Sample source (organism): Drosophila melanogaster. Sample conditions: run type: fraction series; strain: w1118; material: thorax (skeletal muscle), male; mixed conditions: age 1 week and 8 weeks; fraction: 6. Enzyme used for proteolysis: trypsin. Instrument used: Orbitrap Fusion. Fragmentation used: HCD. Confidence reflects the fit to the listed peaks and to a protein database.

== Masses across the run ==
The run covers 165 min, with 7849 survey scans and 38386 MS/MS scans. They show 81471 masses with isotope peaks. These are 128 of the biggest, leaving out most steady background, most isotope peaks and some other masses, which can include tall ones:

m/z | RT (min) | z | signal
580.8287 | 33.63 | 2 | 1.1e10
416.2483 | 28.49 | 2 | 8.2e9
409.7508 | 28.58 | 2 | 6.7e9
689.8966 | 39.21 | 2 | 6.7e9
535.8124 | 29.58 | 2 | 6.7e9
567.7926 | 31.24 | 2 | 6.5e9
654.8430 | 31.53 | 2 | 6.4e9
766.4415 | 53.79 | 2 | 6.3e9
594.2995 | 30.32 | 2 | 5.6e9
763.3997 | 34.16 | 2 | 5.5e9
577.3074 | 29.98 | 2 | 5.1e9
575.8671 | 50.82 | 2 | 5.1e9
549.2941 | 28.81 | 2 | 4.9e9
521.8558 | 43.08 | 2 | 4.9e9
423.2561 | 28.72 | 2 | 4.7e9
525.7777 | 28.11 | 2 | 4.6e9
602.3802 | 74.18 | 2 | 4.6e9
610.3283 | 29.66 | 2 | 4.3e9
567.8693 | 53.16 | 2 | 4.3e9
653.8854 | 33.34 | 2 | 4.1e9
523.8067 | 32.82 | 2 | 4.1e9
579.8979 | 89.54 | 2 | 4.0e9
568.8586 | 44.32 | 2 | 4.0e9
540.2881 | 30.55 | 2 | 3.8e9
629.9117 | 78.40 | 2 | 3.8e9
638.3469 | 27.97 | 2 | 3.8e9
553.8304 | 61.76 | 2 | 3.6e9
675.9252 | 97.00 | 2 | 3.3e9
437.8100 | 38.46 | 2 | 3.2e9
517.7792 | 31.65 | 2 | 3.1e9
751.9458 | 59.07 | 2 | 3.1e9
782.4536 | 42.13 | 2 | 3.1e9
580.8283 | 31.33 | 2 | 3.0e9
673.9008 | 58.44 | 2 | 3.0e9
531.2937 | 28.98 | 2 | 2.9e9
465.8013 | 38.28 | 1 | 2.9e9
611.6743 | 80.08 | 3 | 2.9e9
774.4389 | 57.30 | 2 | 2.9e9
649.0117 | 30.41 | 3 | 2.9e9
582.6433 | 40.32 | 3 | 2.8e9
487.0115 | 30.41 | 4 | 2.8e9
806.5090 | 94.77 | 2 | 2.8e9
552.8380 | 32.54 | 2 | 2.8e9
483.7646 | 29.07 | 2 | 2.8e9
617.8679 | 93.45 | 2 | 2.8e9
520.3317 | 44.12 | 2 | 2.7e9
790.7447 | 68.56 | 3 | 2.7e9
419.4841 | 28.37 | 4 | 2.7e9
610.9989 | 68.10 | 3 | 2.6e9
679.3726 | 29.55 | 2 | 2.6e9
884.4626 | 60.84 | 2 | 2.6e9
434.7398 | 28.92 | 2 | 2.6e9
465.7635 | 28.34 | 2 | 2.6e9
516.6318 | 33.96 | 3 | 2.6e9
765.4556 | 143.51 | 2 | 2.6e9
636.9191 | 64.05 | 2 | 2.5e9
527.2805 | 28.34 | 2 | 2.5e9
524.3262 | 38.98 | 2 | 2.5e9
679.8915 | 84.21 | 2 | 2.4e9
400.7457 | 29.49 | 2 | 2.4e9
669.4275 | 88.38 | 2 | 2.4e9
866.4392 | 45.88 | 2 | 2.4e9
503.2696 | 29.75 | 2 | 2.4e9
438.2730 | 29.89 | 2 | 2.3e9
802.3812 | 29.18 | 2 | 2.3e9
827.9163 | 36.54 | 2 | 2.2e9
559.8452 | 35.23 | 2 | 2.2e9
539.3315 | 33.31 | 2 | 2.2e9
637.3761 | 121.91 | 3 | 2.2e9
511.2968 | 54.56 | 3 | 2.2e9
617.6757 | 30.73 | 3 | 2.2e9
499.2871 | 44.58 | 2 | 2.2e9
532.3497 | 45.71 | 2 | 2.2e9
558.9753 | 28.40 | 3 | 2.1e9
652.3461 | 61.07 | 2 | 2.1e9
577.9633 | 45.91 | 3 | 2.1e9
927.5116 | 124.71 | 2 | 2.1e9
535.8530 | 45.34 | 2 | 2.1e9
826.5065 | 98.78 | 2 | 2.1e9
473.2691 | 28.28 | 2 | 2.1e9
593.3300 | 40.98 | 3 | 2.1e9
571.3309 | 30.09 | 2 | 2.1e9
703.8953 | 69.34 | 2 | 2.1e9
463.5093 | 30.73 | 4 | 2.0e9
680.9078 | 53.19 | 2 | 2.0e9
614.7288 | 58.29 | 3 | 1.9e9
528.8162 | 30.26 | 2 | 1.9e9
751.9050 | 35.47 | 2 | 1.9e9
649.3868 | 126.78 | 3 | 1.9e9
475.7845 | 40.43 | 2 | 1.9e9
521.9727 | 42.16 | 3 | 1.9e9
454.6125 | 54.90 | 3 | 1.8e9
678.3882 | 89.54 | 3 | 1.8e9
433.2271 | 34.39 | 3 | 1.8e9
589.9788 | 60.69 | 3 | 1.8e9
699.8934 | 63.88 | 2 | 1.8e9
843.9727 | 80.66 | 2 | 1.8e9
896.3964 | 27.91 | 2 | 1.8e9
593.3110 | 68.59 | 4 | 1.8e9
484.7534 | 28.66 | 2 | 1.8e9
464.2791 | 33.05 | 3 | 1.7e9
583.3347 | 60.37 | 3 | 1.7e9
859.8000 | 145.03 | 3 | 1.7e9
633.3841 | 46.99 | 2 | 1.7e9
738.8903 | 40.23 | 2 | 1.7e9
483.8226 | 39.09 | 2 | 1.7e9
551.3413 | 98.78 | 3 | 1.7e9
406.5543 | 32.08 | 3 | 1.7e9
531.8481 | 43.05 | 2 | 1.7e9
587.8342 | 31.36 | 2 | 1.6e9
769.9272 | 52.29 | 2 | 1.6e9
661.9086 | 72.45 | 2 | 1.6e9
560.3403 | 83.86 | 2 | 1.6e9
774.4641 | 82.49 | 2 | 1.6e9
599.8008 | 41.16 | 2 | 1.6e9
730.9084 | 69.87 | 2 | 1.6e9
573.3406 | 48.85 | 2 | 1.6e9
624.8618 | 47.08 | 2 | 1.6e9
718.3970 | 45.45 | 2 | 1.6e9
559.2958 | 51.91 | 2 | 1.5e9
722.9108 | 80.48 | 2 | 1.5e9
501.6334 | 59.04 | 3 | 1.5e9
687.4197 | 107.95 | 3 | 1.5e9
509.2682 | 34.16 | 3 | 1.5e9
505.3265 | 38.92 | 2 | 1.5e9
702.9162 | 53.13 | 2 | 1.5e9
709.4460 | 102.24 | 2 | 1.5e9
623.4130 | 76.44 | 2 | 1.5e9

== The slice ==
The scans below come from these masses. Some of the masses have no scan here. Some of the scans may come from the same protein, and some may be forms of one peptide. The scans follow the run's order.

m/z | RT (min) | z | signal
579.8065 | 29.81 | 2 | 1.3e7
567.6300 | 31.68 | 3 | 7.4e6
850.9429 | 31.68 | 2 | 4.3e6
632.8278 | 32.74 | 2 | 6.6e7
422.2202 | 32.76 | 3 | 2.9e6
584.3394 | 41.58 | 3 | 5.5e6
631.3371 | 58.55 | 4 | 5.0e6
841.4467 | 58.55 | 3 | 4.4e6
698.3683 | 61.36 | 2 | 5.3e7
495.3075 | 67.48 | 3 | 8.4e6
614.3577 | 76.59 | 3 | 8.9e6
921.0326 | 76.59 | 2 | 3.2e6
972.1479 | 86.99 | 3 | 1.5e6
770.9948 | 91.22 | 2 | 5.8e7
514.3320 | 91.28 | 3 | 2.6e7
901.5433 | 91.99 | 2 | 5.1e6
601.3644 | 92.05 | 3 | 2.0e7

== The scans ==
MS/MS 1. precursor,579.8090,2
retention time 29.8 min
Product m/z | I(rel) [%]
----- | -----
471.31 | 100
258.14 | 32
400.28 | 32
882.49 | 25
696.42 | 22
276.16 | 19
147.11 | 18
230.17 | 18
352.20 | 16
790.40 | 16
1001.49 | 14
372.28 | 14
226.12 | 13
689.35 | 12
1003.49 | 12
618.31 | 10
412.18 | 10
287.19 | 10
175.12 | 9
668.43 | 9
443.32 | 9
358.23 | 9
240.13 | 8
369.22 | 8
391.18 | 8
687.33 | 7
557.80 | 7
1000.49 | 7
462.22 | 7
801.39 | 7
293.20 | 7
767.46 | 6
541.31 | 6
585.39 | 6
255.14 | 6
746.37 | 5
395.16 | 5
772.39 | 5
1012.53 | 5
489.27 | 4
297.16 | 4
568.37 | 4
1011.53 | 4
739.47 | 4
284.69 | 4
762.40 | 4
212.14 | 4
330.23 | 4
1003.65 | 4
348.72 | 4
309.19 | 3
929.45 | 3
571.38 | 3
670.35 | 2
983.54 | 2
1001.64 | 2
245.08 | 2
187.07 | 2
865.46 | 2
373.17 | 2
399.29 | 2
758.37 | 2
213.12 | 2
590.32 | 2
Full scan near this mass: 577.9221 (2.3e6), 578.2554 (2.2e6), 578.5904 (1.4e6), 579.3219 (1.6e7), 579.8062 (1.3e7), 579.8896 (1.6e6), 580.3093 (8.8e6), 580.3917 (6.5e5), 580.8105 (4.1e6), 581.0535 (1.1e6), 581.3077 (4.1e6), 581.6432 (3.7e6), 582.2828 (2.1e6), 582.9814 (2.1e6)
Ranking:
  [TMT6plex]-QMEATPPR, 0.99
Annotation: y1 = 175.12; y3 = 369.22; y5 = 541.31; y6 = 670.35; y7 = 801.39; b1 = 358.23; b2 = 489.27; b3 = 618.31; b4 = 689.35; b5 = 790.40; y2-NH3 = 255.14; y3-NH3 = 352.20; b5-H2O = 772.39; a1 = 330.23; a3 = 590.32; a5 = 762.40; tag ion = 230.17

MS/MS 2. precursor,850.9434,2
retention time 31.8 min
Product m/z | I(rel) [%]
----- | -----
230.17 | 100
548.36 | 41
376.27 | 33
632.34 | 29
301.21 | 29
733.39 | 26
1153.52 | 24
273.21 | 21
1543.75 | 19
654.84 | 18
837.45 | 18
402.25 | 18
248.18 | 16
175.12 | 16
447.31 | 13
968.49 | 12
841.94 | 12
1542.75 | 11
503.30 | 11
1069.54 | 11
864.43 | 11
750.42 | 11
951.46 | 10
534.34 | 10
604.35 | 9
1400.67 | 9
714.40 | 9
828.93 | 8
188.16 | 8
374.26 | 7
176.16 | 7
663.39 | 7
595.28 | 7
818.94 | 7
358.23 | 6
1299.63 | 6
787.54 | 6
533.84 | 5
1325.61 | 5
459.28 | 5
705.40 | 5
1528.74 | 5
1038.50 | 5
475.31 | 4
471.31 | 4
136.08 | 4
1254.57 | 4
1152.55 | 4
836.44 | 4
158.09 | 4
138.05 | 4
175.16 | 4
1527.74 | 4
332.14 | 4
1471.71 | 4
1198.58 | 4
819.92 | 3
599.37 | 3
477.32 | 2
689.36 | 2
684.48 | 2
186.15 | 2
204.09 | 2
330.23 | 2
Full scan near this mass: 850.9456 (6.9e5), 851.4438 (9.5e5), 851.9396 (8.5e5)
Ranking:
  [TMT6plex]-ATTETMSSDTAK[TMT6plex], 0.99
Annotation: y1 = 376.27; y2 = 447.31; y3 = 548.36; y4 = 663.39; y5 = 750.42; y6 = 837.45; y7 = 968.49; y8 = 1069.54; y9 = 1198.58; y10 = 1299.63; y11 = 1400.67; b1 = 301.21; b2 = 402.25; b3 = 503.30; b4 = 632.34; b5 = 733.39; b6 = 864.43; b7 = 951.46; b8 = 1038.50; b9 = 1153.52; b10 = 1254.57; b11 = 1325.61; a1 = 273.21; a2 = 374.26; a3 = 475.31; a4 = 604.35; a5 = 705.40; a6 = 836.44; precursor-H2O^2 = 841.94; internal TTE = 332.14; tag ion = 230.17

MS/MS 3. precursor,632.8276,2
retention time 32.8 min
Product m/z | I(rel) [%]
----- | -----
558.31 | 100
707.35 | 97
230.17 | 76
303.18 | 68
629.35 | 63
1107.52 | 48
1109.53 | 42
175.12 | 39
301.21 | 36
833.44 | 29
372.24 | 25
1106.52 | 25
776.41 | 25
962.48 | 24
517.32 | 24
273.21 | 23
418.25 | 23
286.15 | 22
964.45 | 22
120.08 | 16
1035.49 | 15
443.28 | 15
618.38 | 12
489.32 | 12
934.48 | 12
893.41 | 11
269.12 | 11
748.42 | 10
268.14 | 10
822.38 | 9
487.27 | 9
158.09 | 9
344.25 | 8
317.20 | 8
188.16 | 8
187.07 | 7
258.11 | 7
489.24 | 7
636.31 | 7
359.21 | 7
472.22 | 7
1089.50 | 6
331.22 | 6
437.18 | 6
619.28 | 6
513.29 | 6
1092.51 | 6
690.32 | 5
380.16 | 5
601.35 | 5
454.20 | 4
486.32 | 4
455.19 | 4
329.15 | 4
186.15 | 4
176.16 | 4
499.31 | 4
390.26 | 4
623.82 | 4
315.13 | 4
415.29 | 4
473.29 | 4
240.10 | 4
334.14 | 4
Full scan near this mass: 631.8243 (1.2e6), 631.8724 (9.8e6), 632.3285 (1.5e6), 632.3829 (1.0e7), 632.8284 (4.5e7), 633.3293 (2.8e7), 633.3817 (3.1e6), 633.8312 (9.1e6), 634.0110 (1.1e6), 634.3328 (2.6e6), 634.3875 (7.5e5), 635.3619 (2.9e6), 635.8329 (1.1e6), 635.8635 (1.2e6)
Ranking:
  [TMT6plex]-AAADAFGEQR, 0.99
Annotation: y1 = 175.12; y2 = 303.18; y4 = 489.24; y5 = 636.31; y6 = 707.35; y7 = 822.38; y8 = 893.41; y9 = 964.45; b1 = 301.21; b2 = 372.24; b3 = 443.28; b4 = 558.31; b5 = 629.35; b6 = 776.41; b7 = 833.44; b8 = 962.48; y1-NH3 = 158.09; y2-NH3 = 286.15; y4-NH3 = 472.22; y5-NH3 = 619.28; y6-NH3 = 690.32; a1 = 273.21; a2 = 344.25; a3 = 415.29; a5 = 601.35; a6 = 748.42; a8 = 934.48; precursor-H2O^2 = 623.82; internal AD = 187.07; internal EQ-H2O = 240.10; internal EQ = 258.11; internal GEQ = 315.13; internal AADA = 329.15; internal DAF = 334.14; Imm-F = 120.08; tag ion = 230.17

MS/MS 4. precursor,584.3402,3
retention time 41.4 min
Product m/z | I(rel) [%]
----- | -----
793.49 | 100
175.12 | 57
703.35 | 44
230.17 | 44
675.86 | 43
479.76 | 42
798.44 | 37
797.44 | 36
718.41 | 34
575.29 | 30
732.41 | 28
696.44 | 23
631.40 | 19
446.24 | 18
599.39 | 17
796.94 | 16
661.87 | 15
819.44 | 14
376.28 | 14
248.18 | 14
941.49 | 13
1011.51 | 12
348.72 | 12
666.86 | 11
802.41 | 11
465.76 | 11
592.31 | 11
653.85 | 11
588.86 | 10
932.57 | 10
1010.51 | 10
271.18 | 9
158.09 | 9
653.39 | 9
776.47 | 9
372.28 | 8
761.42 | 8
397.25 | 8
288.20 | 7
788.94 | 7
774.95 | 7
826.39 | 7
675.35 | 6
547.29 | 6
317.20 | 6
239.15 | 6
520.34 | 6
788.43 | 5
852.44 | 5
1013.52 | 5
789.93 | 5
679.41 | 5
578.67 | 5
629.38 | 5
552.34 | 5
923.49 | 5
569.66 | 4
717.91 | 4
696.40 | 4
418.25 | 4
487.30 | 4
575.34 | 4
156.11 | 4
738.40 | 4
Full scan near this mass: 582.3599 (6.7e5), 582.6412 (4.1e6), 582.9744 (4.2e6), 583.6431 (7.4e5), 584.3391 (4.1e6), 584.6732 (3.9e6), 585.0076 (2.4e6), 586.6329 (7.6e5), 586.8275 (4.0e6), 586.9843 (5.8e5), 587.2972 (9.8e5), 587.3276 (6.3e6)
Ranking:
  [TMT6plex]-SEEQVRPPPTIIR, 0.99
Annotation: y1 = 175.12; y2 = 288.20; y5 = 599.39; y6 = 696.44; y6^2 = 348.72; y7 = 793.49; y7^2 = 397.25; y10^2 = 588.86; y11^2 = 653.39; y12^2 = 717.91; b1 = 317.20; b2 = 446.24; b3 = 575.29; b4 = 703.35; b5 = 802.41; b6^2 = 479.76; b10^2 = 675.86; b11^2 = 732.41; b12^2 = 788.94; y1-NH3 = 158.09; y2-NH3 = 271.18; y6-NH3 = 679.41; y7-NH3 = 776.47; y8-NH3 = 932.57; b6-NH3 = 941.49; b10-H2O^2 = 666.86; a2 = 418.25; a3 = 547.29; a4 = 675.35; tag ion = 230.17
Probably co-isolated: [TMT6plex]-LMTYNAAR (2+, m/z 584.82): b3 = 575.34; b4 = 738.40; y7 = 826.39; b5 = 852.44; b6 = 923.49

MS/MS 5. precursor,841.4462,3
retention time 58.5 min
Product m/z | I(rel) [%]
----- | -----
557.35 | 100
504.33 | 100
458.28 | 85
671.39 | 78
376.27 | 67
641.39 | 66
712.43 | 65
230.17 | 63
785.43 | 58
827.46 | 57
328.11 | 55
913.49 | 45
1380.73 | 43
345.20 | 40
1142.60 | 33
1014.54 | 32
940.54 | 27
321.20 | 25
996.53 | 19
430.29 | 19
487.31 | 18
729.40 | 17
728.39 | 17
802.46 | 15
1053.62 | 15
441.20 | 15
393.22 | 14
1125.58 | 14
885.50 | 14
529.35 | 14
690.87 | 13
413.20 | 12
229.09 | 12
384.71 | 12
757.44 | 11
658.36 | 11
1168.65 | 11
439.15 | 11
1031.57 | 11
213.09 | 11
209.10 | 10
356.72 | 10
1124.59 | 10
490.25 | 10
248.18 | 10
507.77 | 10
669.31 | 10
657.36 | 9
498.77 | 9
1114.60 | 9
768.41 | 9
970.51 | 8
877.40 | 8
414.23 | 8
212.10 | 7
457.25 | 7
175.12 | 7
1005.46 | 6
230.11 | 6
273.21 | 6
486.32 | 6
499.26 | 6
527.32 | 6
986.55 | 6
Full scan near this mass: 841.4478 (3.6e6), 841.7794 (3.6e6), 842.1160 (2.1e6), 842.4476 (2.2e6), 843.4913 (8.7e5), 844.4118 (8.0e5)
Ranking:
  [TMT6plex]-DLVNNQTQPDDLLDAHQK[TMT6plex], 0.99
Annotation: y1 = 376.27; y2 = 504.33; y3 = 641.39; y3^2 = 321.20; y4 = 712.43; y4^2 = 356.72; y5 = 827.46; y5^2 = 414.23; y6 = 940.54; y7 = 1053.62; y7^2 = 527.32; y8 = 1168.65; y10 = 1380.73; y10^2 = 690.87; b1 = 345.20; b2 = 458.28; b3 = 557.35; b4 = 671.39; b5 = 785.43; b6 = 913.49; b7 = 1014.54; b8 = 1142.60; y2-H2O = 486.32; y2-NH3 = 487.31; b5-NH3 = 768.41; b7-H2O = 996.53; b8-H2O = 1124.59; b8-NH3 = 1125.58; a2 = 430.29; a3 = 529.35; a5 = 757.44; a6 = 885.50; a7 = 986.55; a8 = 1114.60; internal AH = 209.10; internal QT-H2O = 212.10; internal PD = 213.09; internal NN = 229.09; internal QT = 230.11; internal PDD = 328.11; internal PDDL = 441.20; internal PDDLLD = 669.31; tag ion = 230.17

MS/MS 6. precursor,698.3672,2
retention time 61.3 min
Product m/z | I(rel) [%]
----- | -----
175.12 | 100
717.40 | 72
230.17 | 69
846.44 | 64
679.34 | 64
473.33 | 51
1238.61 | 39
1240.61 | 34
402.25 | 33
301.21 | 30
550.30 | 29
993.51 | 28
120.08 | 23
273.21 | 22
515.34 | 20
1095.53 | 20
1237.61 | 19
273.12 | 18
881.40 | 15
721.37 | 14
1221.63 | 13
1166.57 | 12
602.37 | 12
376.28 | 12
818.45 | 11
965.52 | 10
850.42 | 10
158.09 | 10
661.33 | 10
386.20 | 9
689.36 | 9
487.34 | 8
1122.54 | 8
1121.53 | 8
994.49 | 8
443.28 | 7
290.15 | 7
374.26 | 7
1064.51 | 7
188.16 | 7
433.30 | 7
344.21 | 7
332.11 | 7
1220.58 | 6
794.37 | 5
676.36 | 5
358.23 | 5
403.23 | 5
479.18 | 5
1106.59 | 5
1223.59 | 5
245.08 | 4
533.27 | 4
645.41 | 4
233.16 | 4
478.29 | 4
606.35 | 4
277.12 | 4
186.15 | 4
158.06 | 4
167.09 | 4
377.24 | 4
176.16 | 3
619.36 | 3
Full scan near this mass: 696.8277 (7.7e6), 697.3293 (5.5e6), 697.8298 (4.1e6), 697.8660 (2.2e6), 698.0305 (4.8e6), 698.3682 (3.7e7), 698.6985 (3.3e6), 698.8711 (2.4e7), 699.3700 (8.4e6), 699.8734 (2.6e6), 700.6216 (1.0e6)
Ranking:
  [TMT6plex]-ATISDEFLDR, 0.99
Annotation: y1 = 175.12; y2 = 290.15; y3 = 403.23; y4 = 550.30; y5 = 679.34; y6 = 794.37; y7 = 881.40; y8 = 994.49; y9 = 1095.53; b1 = 301.21; b2 = 402.25; b3 = 515.34; b4 = 602.37; b5 = 717.40; b6 = 846.44; b7 = 993.51; b8 = 1106.59; b9 = 1221.63; y1-NH3 = 158.09; y2-NH3 = 273.12; y3-NH3 = 386.20; y4-NH3 = 533.27; y5-H2O = 661.33; a1 = 273.21; a2 = 374.26; a3 = 487.34; a6 = 818.45; a7 = 965.52; precursor-H2O^2 = 689.36; internal DE = 245.08; internal EF = 277.12; internal SDE = 332.11; internal SDEF = 479.18; Imm-F = 120.08; tag ion = 230.17

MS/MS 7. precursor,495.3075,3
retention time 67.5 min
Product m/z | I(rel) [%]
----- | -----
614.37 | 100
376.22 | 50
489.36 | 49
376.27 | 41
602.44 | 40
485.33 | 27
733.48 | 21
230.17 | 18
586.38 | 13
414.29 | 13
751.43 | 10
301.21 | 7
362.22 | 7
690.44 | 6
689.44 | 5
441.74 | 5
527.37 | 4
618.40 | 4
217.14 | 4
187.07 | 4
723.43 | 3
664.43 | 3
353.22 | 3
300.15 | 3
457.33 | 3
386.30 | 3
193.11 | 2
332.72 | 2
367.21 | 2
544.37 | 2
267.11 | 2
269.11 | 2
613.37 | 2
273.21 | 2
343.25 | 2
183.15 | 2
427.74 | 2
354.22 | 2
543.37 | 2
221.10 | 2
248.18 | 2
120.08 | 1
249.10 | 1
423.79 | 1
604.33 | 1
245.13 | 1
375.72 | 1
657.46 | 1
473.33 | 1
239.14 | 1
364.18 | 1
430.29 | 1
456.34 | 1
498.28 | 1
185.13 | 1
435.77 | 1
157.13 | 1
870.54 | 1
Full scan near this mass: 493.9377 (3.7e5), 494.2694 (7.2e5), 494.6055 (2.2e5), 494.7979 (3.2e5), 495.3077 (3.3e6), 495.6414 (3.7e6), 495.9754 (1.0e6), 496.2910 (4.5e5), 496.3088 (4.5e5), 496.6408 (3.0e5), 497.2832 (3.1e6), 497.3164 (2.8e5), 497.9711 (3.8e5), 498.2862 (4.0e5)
Ranking:
  [TMT6plex]-ALAEHMLLK[TMT6plex], 0.99
Annotation: y1 = 376.27; y2 = 489.36; y3 = 602.44; y4 = 733.48; y5 = 870.54; y5^2 = 435.77; b1 = 301.21; b2 = 414.29; b3 = 485.33; b4 = 614.37; b5 = 751.43; b5^2 = 376.22; b6^2 = 441.74; b7^2 = 498.28; b5-H2O^2 = 367.21; a1 = 273.21; a2 = 386.30; a3 = 457.33; a4 = 586.38; a5 = 723.43; internal LA-CO = 157.13; internal LA = 185.13; internal ML-CO = 217.14; internal ML = 245.13; internal EH-H2O = 249.10; internal EH = 267.11; internal HM = 269.11; tag ion = 230.17

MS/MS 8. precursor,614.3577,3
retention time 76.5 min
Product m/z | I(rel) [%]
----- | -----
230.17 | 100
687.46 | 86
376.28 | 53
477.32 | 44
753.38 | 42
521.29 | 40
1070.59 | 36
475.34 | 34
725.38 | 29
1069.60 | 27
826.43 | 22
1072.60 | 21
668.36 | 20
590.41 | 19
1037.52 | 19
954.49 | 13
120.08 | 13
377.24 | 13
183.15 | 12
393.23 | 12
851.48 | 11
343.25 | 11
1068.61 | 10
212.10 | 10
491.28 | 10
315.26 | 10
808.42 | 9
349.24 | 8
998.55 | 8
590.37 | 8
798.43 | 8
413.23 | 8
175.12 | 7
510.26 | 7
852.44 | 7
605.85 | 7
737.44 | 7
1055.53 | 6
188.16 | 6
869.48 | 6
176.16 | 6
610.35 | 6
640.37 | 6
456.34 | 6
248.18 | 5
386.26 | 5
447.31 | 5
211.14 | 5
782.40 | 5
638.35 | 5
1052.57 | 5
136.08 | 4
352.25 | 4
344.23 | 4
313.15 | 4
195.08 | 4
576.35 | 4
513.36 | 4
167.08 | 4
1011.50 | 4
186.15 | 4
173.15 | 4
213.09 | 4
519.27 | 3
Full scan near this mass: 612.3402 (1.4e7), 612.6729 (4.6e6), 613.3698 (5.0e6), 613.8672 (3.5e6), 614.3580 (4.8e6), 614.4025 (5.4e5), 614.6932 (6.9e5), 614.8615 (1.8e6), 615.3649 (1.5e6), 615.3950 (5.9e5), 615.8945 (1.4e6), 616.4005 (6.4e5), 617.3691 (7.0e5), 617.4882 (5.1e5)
Ranking:
  [TMT6plex]-YQFGTQTVPLTK[TMT6plex], 0.99
Annotation: y1 = 376.28; y2 = 477.32; y3 = 590.41; y4 = 687.46; y4^2 = 344.23; b1 = 393.23; b2 = 521.29; b3 = 668.36; b4 = 725.38; b5 = 826.43; b6 = 954.49; b7 = 1055.53; b5-H2O = 808.42; b7-H2O = 1037.52; a3 = 640.37; a5 = 798.43; internal PL-CO = 183.15; internal PL = 211.14; Imm-F = 120.08; Imm-Y = 136.08; tag ion = 230.17

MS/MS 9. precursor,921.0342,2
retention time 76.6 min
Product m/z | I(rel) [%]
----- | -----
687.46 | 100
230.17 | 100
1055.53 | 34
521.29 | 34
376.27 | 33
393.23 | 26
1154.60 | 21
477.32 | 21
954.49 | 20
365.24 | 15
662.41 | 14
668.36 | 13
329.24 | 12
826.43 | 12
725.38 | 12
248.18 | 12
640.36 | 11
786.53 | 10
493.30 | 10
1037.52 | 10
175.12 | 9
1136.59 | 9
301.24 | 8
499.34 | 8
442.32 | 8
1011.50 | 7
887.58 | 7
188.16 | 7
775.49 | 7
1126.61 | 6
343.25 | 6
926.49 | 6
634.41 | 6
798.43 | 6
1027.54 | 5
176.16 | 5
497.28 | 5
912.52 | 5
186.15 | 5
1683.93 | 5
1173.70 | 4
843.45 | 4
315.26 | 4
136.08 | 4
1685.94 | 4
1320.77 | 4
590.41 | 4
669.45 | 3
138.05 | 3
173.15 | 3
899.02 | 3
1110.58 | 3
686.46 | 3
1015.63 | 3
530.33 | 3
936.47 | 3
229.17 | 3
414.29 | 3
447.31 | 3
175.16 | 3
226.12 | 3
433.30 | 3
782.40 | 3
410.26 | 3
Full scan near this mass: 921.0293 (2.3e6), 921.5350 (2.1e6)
Same neutral mass as scan 8, at another charge and at about the same time. Recurring here: that scan's b4, b5, b6, b7, y1, y2, y3 and y4.
Ranking:
  [TMT6plex]-YQFGTQTVPLTK[TMT6plex], 0.99
Annotation: y1 = 376.27; y2 = 477.32; y3 = 590.41; y4 = 687.46; y5 = 786.53; y6 = 887.58; y7 = 1015.63; y9 = 1173.70; y10 = 1320.77; b1 = 393.23; b2 = 521.29; b3 = 668.36; b4 = 725.38; b5 = 826.43; b6 = 954.49; b7 = 1055.53; b8 = 1154.60; y4-H2O = 669.45; b6-H2O = 936.47; b7-H2O = 1037.52; b8-H2O = 1136.59; a1 = 365.24; a2 = 493.30; a3 = 640.36; a5 = 798.43; a6 = 926.49; a7 = 1027.54; a8 = 1126.61; precursor-NH3^2 = 912.52; Imm-Y = 136.08; tag ion = 230.17

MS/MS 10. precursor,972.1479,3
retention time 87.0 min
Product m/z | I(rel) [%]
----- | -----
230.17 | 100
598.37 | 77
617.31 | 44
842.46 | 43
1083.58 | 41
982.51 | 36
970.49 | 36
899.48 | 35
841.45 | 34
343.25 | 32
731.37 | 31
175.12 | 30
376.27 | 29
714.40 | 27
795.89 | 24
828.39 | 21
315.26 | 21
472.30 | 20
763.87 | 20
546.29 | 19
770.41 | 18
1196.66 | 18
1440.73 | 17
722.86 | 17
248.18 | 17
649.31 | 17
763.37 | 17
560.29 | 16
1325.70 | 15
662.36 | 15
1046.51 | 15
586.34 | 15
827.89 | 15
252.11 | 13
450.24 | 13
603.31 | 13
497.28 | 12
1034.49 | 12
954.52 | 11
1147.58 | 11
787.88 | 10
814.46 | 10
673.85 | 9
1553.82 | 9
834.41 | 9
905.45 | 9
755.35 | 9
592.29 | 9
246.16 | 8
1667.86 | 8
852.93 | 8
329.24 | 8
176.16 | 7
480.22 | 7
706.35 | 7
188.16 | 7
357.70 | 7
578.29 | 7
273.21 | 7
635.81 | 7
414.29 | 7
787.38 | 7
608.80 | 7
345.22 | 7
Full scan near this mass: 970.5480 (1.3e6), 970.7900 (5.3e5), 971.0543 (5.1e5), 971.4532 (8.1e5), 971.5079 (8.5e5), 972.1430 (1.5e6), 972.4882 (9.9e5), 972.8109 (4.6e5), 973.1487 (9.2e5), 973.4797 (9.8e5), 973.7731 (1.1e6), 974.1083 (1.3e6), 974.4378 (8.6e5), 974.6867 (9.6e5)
Ranking:
  [TMT6plex]-IENQQGM[Oxidation]HNLDEIIEAGDGIM[Oxidation]VAR, 0.99
Annotation: y1 = 175.12; y2 = 246.16; y3 = 345.22; y6 = 662.36; y8 = 834.41; y9 = 905.45; y10 = 1034.49; y11 = 1147.58; b1 = 343.25; b2 = 472.30; b3 = 586.34; b4 = 714.40; b5 = 842.46; b6 = 899.48; b7 = 1046.51; b8^2 = 592.29; b9^2 = 649.31; b11^2 = 763.37; b12^2 = 827.89; y6-CH4SO = 598.37; y8-CH4SO = 770.41; y9-CH4SO = 841.45; y10-CH4SO = 970.49; y11-CH4SO = 1083.58; y12-CH4SO = 1196.66; y13-CH4SO = 1325.70; y14-CH4SO = 1440.73; y15-CH4SO = 1553.82; y16-CH4SO = 1667.86; b7-CH4SO = 982.51; a1 = 315.26; a5 = 814.46; internal HNLD = 480.22; tag ion = 230.17; b11^2+i = 763.87; b12^2+i = 828.39

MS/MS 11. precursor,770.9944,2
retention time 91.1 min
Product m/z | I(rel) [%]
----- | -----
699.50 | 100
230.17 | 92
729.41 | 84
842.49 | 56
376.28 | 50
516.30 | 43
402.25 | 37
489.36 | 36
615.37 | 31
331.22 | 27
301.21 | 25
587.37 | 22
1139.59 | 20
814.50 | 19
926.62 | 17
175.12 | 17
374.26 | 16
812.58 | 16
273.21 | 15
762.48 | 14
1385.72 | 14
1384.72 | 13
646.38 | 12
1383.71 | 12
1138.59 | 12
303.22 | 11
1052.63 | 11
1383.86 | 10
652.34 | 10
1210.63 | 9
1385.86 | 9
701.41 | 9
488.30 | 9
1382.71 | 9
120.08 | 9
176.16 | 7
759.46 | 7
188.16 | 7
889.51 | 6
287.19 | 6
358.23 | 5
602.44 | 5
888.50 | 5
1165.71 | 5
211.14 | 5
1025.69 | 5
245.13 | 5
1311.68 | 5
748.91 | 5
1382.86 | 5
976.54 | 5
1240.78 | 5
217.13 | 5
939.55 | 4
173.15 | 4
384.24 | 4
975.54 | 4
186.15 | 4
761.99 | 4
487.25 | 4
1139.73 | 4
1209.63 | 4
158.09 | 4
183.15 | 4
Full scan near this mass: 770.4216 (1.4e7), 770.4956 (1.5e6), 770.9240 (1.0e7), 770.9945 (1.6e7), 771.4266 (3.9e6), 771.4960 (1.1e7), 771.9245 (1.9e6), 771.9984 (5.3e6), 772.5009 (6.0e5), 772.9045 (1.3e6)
Ranking:
  [TMT6plex]-ATNVNLPILK[TMT6plex], 0.99
Annotation: y1 = 376.28; y2 = 489.36; y3 = 602.44; y4 = 699.50; y5 = 812.58; y6 = 926.62; y7 = 1025.69; y8 = 1139.73; y9 = 1240.78; b1 = 301.21; b2 = 402.25; b3 = 516.30; b4 = 615.37; b5 = 729.41; b6 = 842.49; b7 = 939.55; b8 = 1052.63; b9 = 1165.71; b2-H2O = 384.24; a1 = 273.21; a2 = 374.26; a3 = 488.30; a4 = 587.37; a5 = 701.41; a6 = 814.50; precursor-H2O^2 = 761.99; precursor-NH3^2 = 762.48; internal LP-CO = 183.15; internal LP = 211.14; tag ion = 230.17
Probably co-isolated: [TMT6plex]-TAPFLESFATAR (2+, m/z 770.42): y1 = 175.12; b4 = 646.38; y6 = 652.34; b5 = 759.46; b6 = 888.50; b7 = 975.54; y10 = 1138.59; y11 = 1209.63

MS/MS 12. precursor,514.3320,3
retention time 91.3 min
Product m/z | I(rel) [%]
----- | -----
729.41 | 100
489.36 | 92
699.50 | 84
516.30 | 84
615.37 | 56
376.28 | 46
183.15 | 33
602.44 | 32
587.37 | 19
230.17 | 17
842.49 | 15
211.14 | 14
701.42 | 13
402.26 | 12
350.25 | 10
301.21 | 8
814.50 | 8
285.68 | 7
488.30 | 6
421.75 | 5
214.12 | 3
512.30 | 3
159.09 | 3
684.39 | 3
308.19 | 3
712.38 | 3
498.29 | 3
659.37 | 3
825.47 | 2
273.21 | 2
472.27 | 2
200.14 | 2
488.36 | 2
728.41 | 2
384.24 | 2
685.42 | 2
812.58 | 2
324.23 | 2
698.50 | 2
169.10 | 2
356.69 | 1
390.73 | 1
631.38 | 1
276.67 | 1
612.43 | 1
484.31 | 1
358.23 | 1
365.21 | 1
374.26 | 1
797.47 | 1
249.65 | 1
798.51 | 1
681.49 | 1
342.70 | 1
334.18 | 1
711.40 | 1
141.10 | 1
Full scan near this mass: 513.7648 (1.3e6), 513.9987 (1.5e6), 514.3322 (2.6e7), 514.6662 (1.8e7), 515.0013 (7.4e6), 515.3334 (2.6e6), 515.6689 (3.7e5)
Same neutral mass as scan 11, at another charge and at about the same time. The peaks in common include scan 11's b4, b5, b6, y1, y2, y3, y4 and y5.
Ranking:
  [TMT6plex]-ATNVNLPILK[TMT6plex], 0.99
Annotation: y1 = 376.28; y2 = 489.36; y3 = 602.44; y4 = 699.50; y4^2 = 350.25; y5 = 812.58; b1 = 301.21; b2 = 402.26; b3 = 516.30; b4 = 615.37; b5 = 729.41; b6 = 842.49; y4-H2O = 681.49; b2-H2O = 384.24; b3-H2O = 498.29; b5-H2O = 711.40; b5-NH3 = 712.38; b6-NH3 = 825.47; a1 = 273.21; a2 = 374.26; a3 = 488.30; a4 = 587.37; a5 = 701.42; a6 = 814.50; internal LP-CO = 183.15; internal LP = 211.14; internal NV = 214.12; internal LPI = 324.23; tag ion = 230.17

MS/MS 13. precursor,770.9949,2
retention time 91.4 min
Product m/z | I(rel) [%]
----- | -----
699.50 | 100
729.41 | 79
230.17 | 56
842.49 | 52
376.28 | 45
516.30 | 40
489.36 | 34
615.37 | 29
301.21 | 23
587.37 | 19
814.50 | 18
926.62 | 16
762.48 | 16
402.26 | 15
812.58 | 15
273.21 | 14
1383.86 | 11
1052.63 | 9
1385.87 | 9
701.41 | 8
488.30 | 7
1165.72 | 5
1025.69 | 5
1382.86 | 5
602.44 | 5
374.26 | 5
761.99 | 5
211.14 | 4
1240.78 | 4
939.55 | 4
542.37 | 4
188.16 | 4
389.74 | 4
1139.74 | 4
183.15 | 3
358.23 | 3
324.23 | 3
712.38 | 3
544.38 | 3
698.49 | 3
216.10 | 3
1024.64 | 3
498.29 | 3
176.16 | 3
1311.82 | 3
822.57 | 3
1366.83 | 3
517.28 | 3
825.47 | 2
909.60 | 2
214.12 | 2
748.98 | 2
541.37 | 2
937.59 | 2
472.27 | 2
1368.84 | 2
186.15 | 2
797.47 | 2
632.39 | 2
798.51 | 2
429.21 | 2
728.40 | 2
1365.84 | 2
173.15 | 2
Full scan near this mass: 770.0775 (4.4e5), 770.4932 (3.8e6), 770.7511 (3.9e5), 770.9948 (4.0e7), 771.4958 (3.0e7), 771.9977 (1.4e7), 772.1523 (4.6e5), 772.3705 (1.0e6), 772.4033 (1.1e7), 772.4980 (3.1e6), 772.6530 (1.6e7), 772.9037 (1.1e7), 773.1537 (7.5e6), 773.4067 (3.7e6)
Same precursor as scan 11 and at about the same time. Shared peaks include scan 11's y2, y3, y4, y5, y6, y7, y8 and y9.
Ranking:
  [TMT6plex]-ATNVNLPILK[TMT6plex], 0.99
Annotation: y1 = 376.28; y2 = 489.36; y3 = 602.44; y4 = 699.50; y5 = 812.58; y6 = 926.62; y7 = 1025.69; y8 = 1139.74; y9 = 1240.78; b1 = 301.21; b2 = 402.26; b3 = 516.30; b4 = 615.37; b5 = 729.41; b6 = 842.49; b7 = 939.55; b8 = 1052.63; b9 = 1165.72; y6-NH3 = 909.60; b3-H2O = 498.29; b5-NH3 = 712.38; b6-NH3 = 825.47; a1 = 273.21; a2 = 374.26; a3 = 488.30; a4 = 587.37; a5 = 701.41; a6 = 814.50; a8 = 1024.64; precursor-H2O^2 = 761.99; precursor-NH3^2 = 762.48; internal LP-CO = 183.15; internal LP = 211.14; internal NV = 214.12; internal TN = 216.10; internal LPI = 324.23; internal TNVN = 429.21; tag ion = 230.17

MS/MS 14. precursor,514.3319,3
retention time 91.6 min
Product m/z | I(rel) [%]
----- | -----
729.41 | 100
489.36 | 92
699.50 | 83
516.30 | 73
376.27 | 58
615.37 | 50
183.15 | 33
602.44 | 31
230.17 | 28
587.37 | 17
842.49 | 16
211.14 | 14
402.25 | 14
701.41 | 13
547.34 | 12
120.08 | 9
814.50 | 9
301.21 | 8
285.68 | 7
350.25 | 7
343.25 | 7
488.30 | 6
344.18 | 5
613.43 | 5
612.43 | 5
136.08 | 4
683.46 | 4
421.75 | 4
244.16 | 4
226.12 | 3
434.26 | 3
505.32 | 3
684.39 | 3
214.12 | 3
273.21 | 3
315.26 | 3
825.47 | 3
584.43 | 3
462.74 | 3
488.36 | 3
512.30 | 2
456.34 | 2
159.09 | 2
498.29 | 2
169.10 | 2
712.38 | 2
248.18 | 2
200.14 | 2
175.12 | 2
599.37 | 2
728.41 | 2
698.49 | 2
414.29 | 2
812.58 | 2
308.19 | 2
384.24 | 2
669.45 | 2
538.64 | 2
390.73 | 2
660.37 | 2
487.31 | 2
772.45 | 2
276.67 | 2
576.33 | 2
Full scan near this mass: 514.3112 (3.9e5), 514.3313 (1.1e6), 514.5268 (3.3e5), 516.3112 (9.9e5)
The same precursor as scan 12 and at about the same time. The peaks in common include that scan's b5, b6, y1, y2, y3, y4, y4^2 and y5.
Ranking:
  [TMT6plex]-ATNVNLPILK[TMT6plex], 0.99
Annotation: y1 = 376.27; y2 = 489.36; y3 = 602.44; y4 = 699.50; y4^2 = 350.25; y5 = 812.58; b1 = 301.21; b2 = 402.25; b3 = 516.30; b4 = 615.37; b5 = 729.41; b6 = 842.49; y3-H2O = 584.43; b2-H2O = 384.24; b3-H2O = 498.29; b5-NH3 = 712.38; b6-NH3 = 825.47; a1 = 273.21; a3 = 488.30; a4 = 587.37; a5 = 701.41; a6 = 814.50; internal LP-CO = 183.15; internal LP = 211.14; internal NV = 214.12; tag ion = 230.17

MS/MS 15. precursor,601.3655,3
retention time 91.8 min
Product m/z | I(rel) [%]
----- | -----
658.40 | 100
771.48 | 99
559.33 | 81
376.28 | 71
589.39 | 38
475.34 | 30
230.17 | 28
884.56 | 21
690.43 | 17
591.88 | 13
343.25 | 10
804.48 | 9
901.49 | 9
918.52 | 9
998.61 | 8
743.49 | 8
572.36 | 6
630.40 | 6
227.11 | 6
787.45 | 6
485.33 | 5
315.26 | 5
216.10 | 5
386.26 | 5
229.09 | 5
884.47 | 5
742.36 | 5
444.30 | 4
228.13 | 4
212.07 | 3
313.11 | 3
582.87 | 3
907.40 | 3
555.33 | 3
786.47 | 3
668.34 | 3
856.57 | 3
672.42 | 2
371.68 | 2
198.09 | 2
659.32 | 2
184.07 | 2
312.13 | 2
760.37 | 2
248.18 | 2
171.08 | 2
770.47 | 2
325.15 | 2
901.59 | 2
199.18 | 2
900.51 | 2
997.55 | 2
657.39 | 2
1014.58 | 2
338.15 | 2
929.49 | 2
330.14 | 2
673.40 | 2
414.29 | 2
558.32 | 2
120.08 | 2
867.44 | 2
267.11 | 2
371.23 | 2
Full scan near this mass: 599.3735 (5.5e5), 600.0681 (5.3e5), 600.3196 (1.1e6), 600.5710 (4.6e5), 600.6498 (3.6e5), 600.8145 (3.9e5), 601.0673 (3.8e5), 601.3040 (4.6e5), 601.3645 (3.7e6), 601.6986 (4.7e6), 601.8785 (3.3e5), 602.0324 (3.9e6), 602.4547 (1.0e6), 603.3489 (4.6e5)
Ranking:
  [TMT6plex]-ITDVLLNNTNVK[TMT6plex], 0.99
Annotation: y1 = 376.28; y2 = 475.34; y3 = 589.39; y4 = 690.43; y5 = 804.48; y6 = 918.52; b1 = 343.25; b2 = 444.30; b3 = 559.33; b4 = 658.40; b5 = 771.48; b6 = 884.56; b7 = 998.61; y3-NH3 = 572.36; y4-H2O = 672.42; y4-NH3 = 673.40; y5-H2O = 786.47; y5-NH3 = 787.45; y6-H2O = 900.51; y6-NH3 = 901.49; y7-NH3 = 1014.58; a1 = 315.26; a4 = 630.40; a5 = 743.49; a6 = 856.57; internal NT-H2O = 198.09; internal NT = 216.10; internal LN = 228.13; internal NN = 229.09; internal NNT-H2O = 312.13; internal NNT = 330.14; tag ion = 230.17

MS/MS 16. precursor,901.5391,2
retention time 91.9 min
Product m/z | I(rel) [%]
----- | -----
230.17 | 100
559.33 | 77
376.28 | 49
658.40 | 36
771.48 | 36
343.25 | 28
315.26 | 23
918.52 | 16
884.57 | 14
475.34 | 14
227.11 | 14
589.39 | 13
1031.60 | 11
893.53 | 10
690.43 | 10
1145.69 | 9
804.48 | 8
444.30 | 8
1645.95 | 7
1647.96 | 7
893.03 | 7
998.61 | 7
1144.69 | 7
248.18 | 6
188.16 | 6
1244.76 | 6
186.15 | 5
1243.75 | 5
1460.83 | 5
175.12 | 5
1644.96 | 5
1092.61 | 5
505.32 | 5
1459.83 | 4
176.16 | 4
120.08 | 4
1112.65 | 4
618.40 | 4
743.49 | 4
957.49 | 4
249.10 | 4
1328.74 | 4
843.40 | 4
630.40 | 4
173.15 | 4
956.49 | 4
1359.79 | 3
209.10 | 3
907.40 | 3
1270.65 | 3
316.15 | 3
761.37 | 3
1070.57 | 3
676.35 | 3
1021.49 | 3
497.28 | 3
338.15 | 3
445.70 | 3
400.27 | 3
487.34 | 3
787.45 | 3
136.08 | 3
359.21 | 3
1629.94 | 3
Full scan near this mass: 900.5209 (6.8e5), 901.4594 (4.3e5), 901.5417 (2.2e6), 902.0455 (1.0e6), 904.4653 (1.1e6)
The same neutral mass as scan 15, in a different charge state and at about the same time. The peaks in common include that scan's b6, b7, y1, y2, y3, y4, y5 and y6.
Ranking:
  [TMT6plex]-ITDVLLNNTNVK[TMT6plex], 0.99
Annotation: y1 = 376.28; y2 = 475.34; y3 = 589.39; y4 = 690.43; y5 = 804.48; y6 = 918.52; y7 = 1031.60; y8 = 1144.69; y9 = 1243.75; y11 = 1459.83; b1 = 343.25; b2 = 444.30; b3 = 559.33; b4 = 658.40; b5 = 771.48; b6 = 884.57; b7 = 998.61; b8 = 1112.65; y5-NH3 = 787.45; a1 = 315.26; a4 = 630.40; a5 = 743.49; precursor-NH3^2 = 893.03; internal TDV = 316.15; tag ion = 230.17; precursor-NH3^2+i = 893.53; y8+i = 1145.69; y9+i = 1244.76; y11+i = 1460.83

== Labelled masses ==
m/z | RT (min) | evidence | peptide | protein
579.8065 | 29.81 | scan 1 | [TMT6plex]-QMEATPPR | CAP
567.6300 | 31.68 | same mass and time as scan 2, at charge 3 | [TMT6plex]-ATTETMSSDTAK[TMT6plex] | CAP
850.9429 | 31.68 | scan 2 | [TMT6plex]-ATTETMSSDTAK[TMT6plex] | CAP
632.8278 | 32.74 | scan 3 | [TMT6plex]-AAADAFGEQR | CAP
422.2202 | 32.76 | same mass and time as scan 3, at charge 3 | [TMT6plex]-AAADAFGEQR | CAP
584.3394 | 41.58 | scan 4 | [TMT6plex]-SEEQVRPPPTIIR | CAP
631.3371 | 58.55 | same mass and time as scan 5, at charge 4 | [TMT6plex]-DLVNNQTQPDDLLDAHQK[TMT6plex] | CAP
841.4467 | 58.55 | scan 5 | [TMT6plex]-DLVNNQTQPDDLLDAHQK[TMT6plex] | CAP
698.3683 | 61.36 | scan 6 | [TMT6plex]-ATISDEFLDR | CAP
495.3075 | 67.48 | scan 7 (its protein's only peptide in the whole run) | [TMT6plex]-ALAEHMLLK[TMT6plex] | CG5065 (rests on one peptide)
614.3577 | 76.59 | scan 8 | [TMT6plex]-YQFGTQTVPLTK[TMT6plex] | SPoCk
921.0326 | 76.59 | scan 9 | [TMT6plex]-YQFGTQTVPLTK[TMT6plex] | SPoCk
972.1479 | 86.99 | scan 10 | [TMT6plex]-IENQQGM[Oxidation]HNLDEIIEAGDGIM[Oxidation]VAR | Pyk
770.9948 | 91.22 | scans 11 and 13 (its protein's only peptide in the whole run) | [TMT6plex]-ATNVNLPILK[TMT6plex] | GH01142p (Q7JV39) (rests on one peptide)
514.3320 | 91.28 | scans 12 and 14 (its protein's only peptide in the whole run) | [TMT6plex]-ATNVNLPILK[TMT6plex] | GH01142p (Q7JV39) (rests on one peptide)
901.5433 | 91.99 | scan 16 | [TMT6plex]-ITDVLLNNTNVK[TMT6plex] | SPoCk
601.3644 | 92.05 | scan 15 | [TMT6plex]-ITDVLLNNTNVK[TMT6plex] | SPoCk

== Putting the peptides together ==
- Scans 1, 2, 3, 4, 5 and 6: 6 peptides of CAP, isoform AC (CAP, A0A6M3QH40). These scans cover residues 135-147, 1009-1026, 1147-1158, 1300-1309, 1399-1406 and 1694-1703 of its 2568 residues.
- Scans 8, 9, 15 and 16: 2 peptides of P-type Ca(2+) transporter (SPoCk, M9PG15). These scans cover residues 283-294 and 579-590 of its 1062 residues.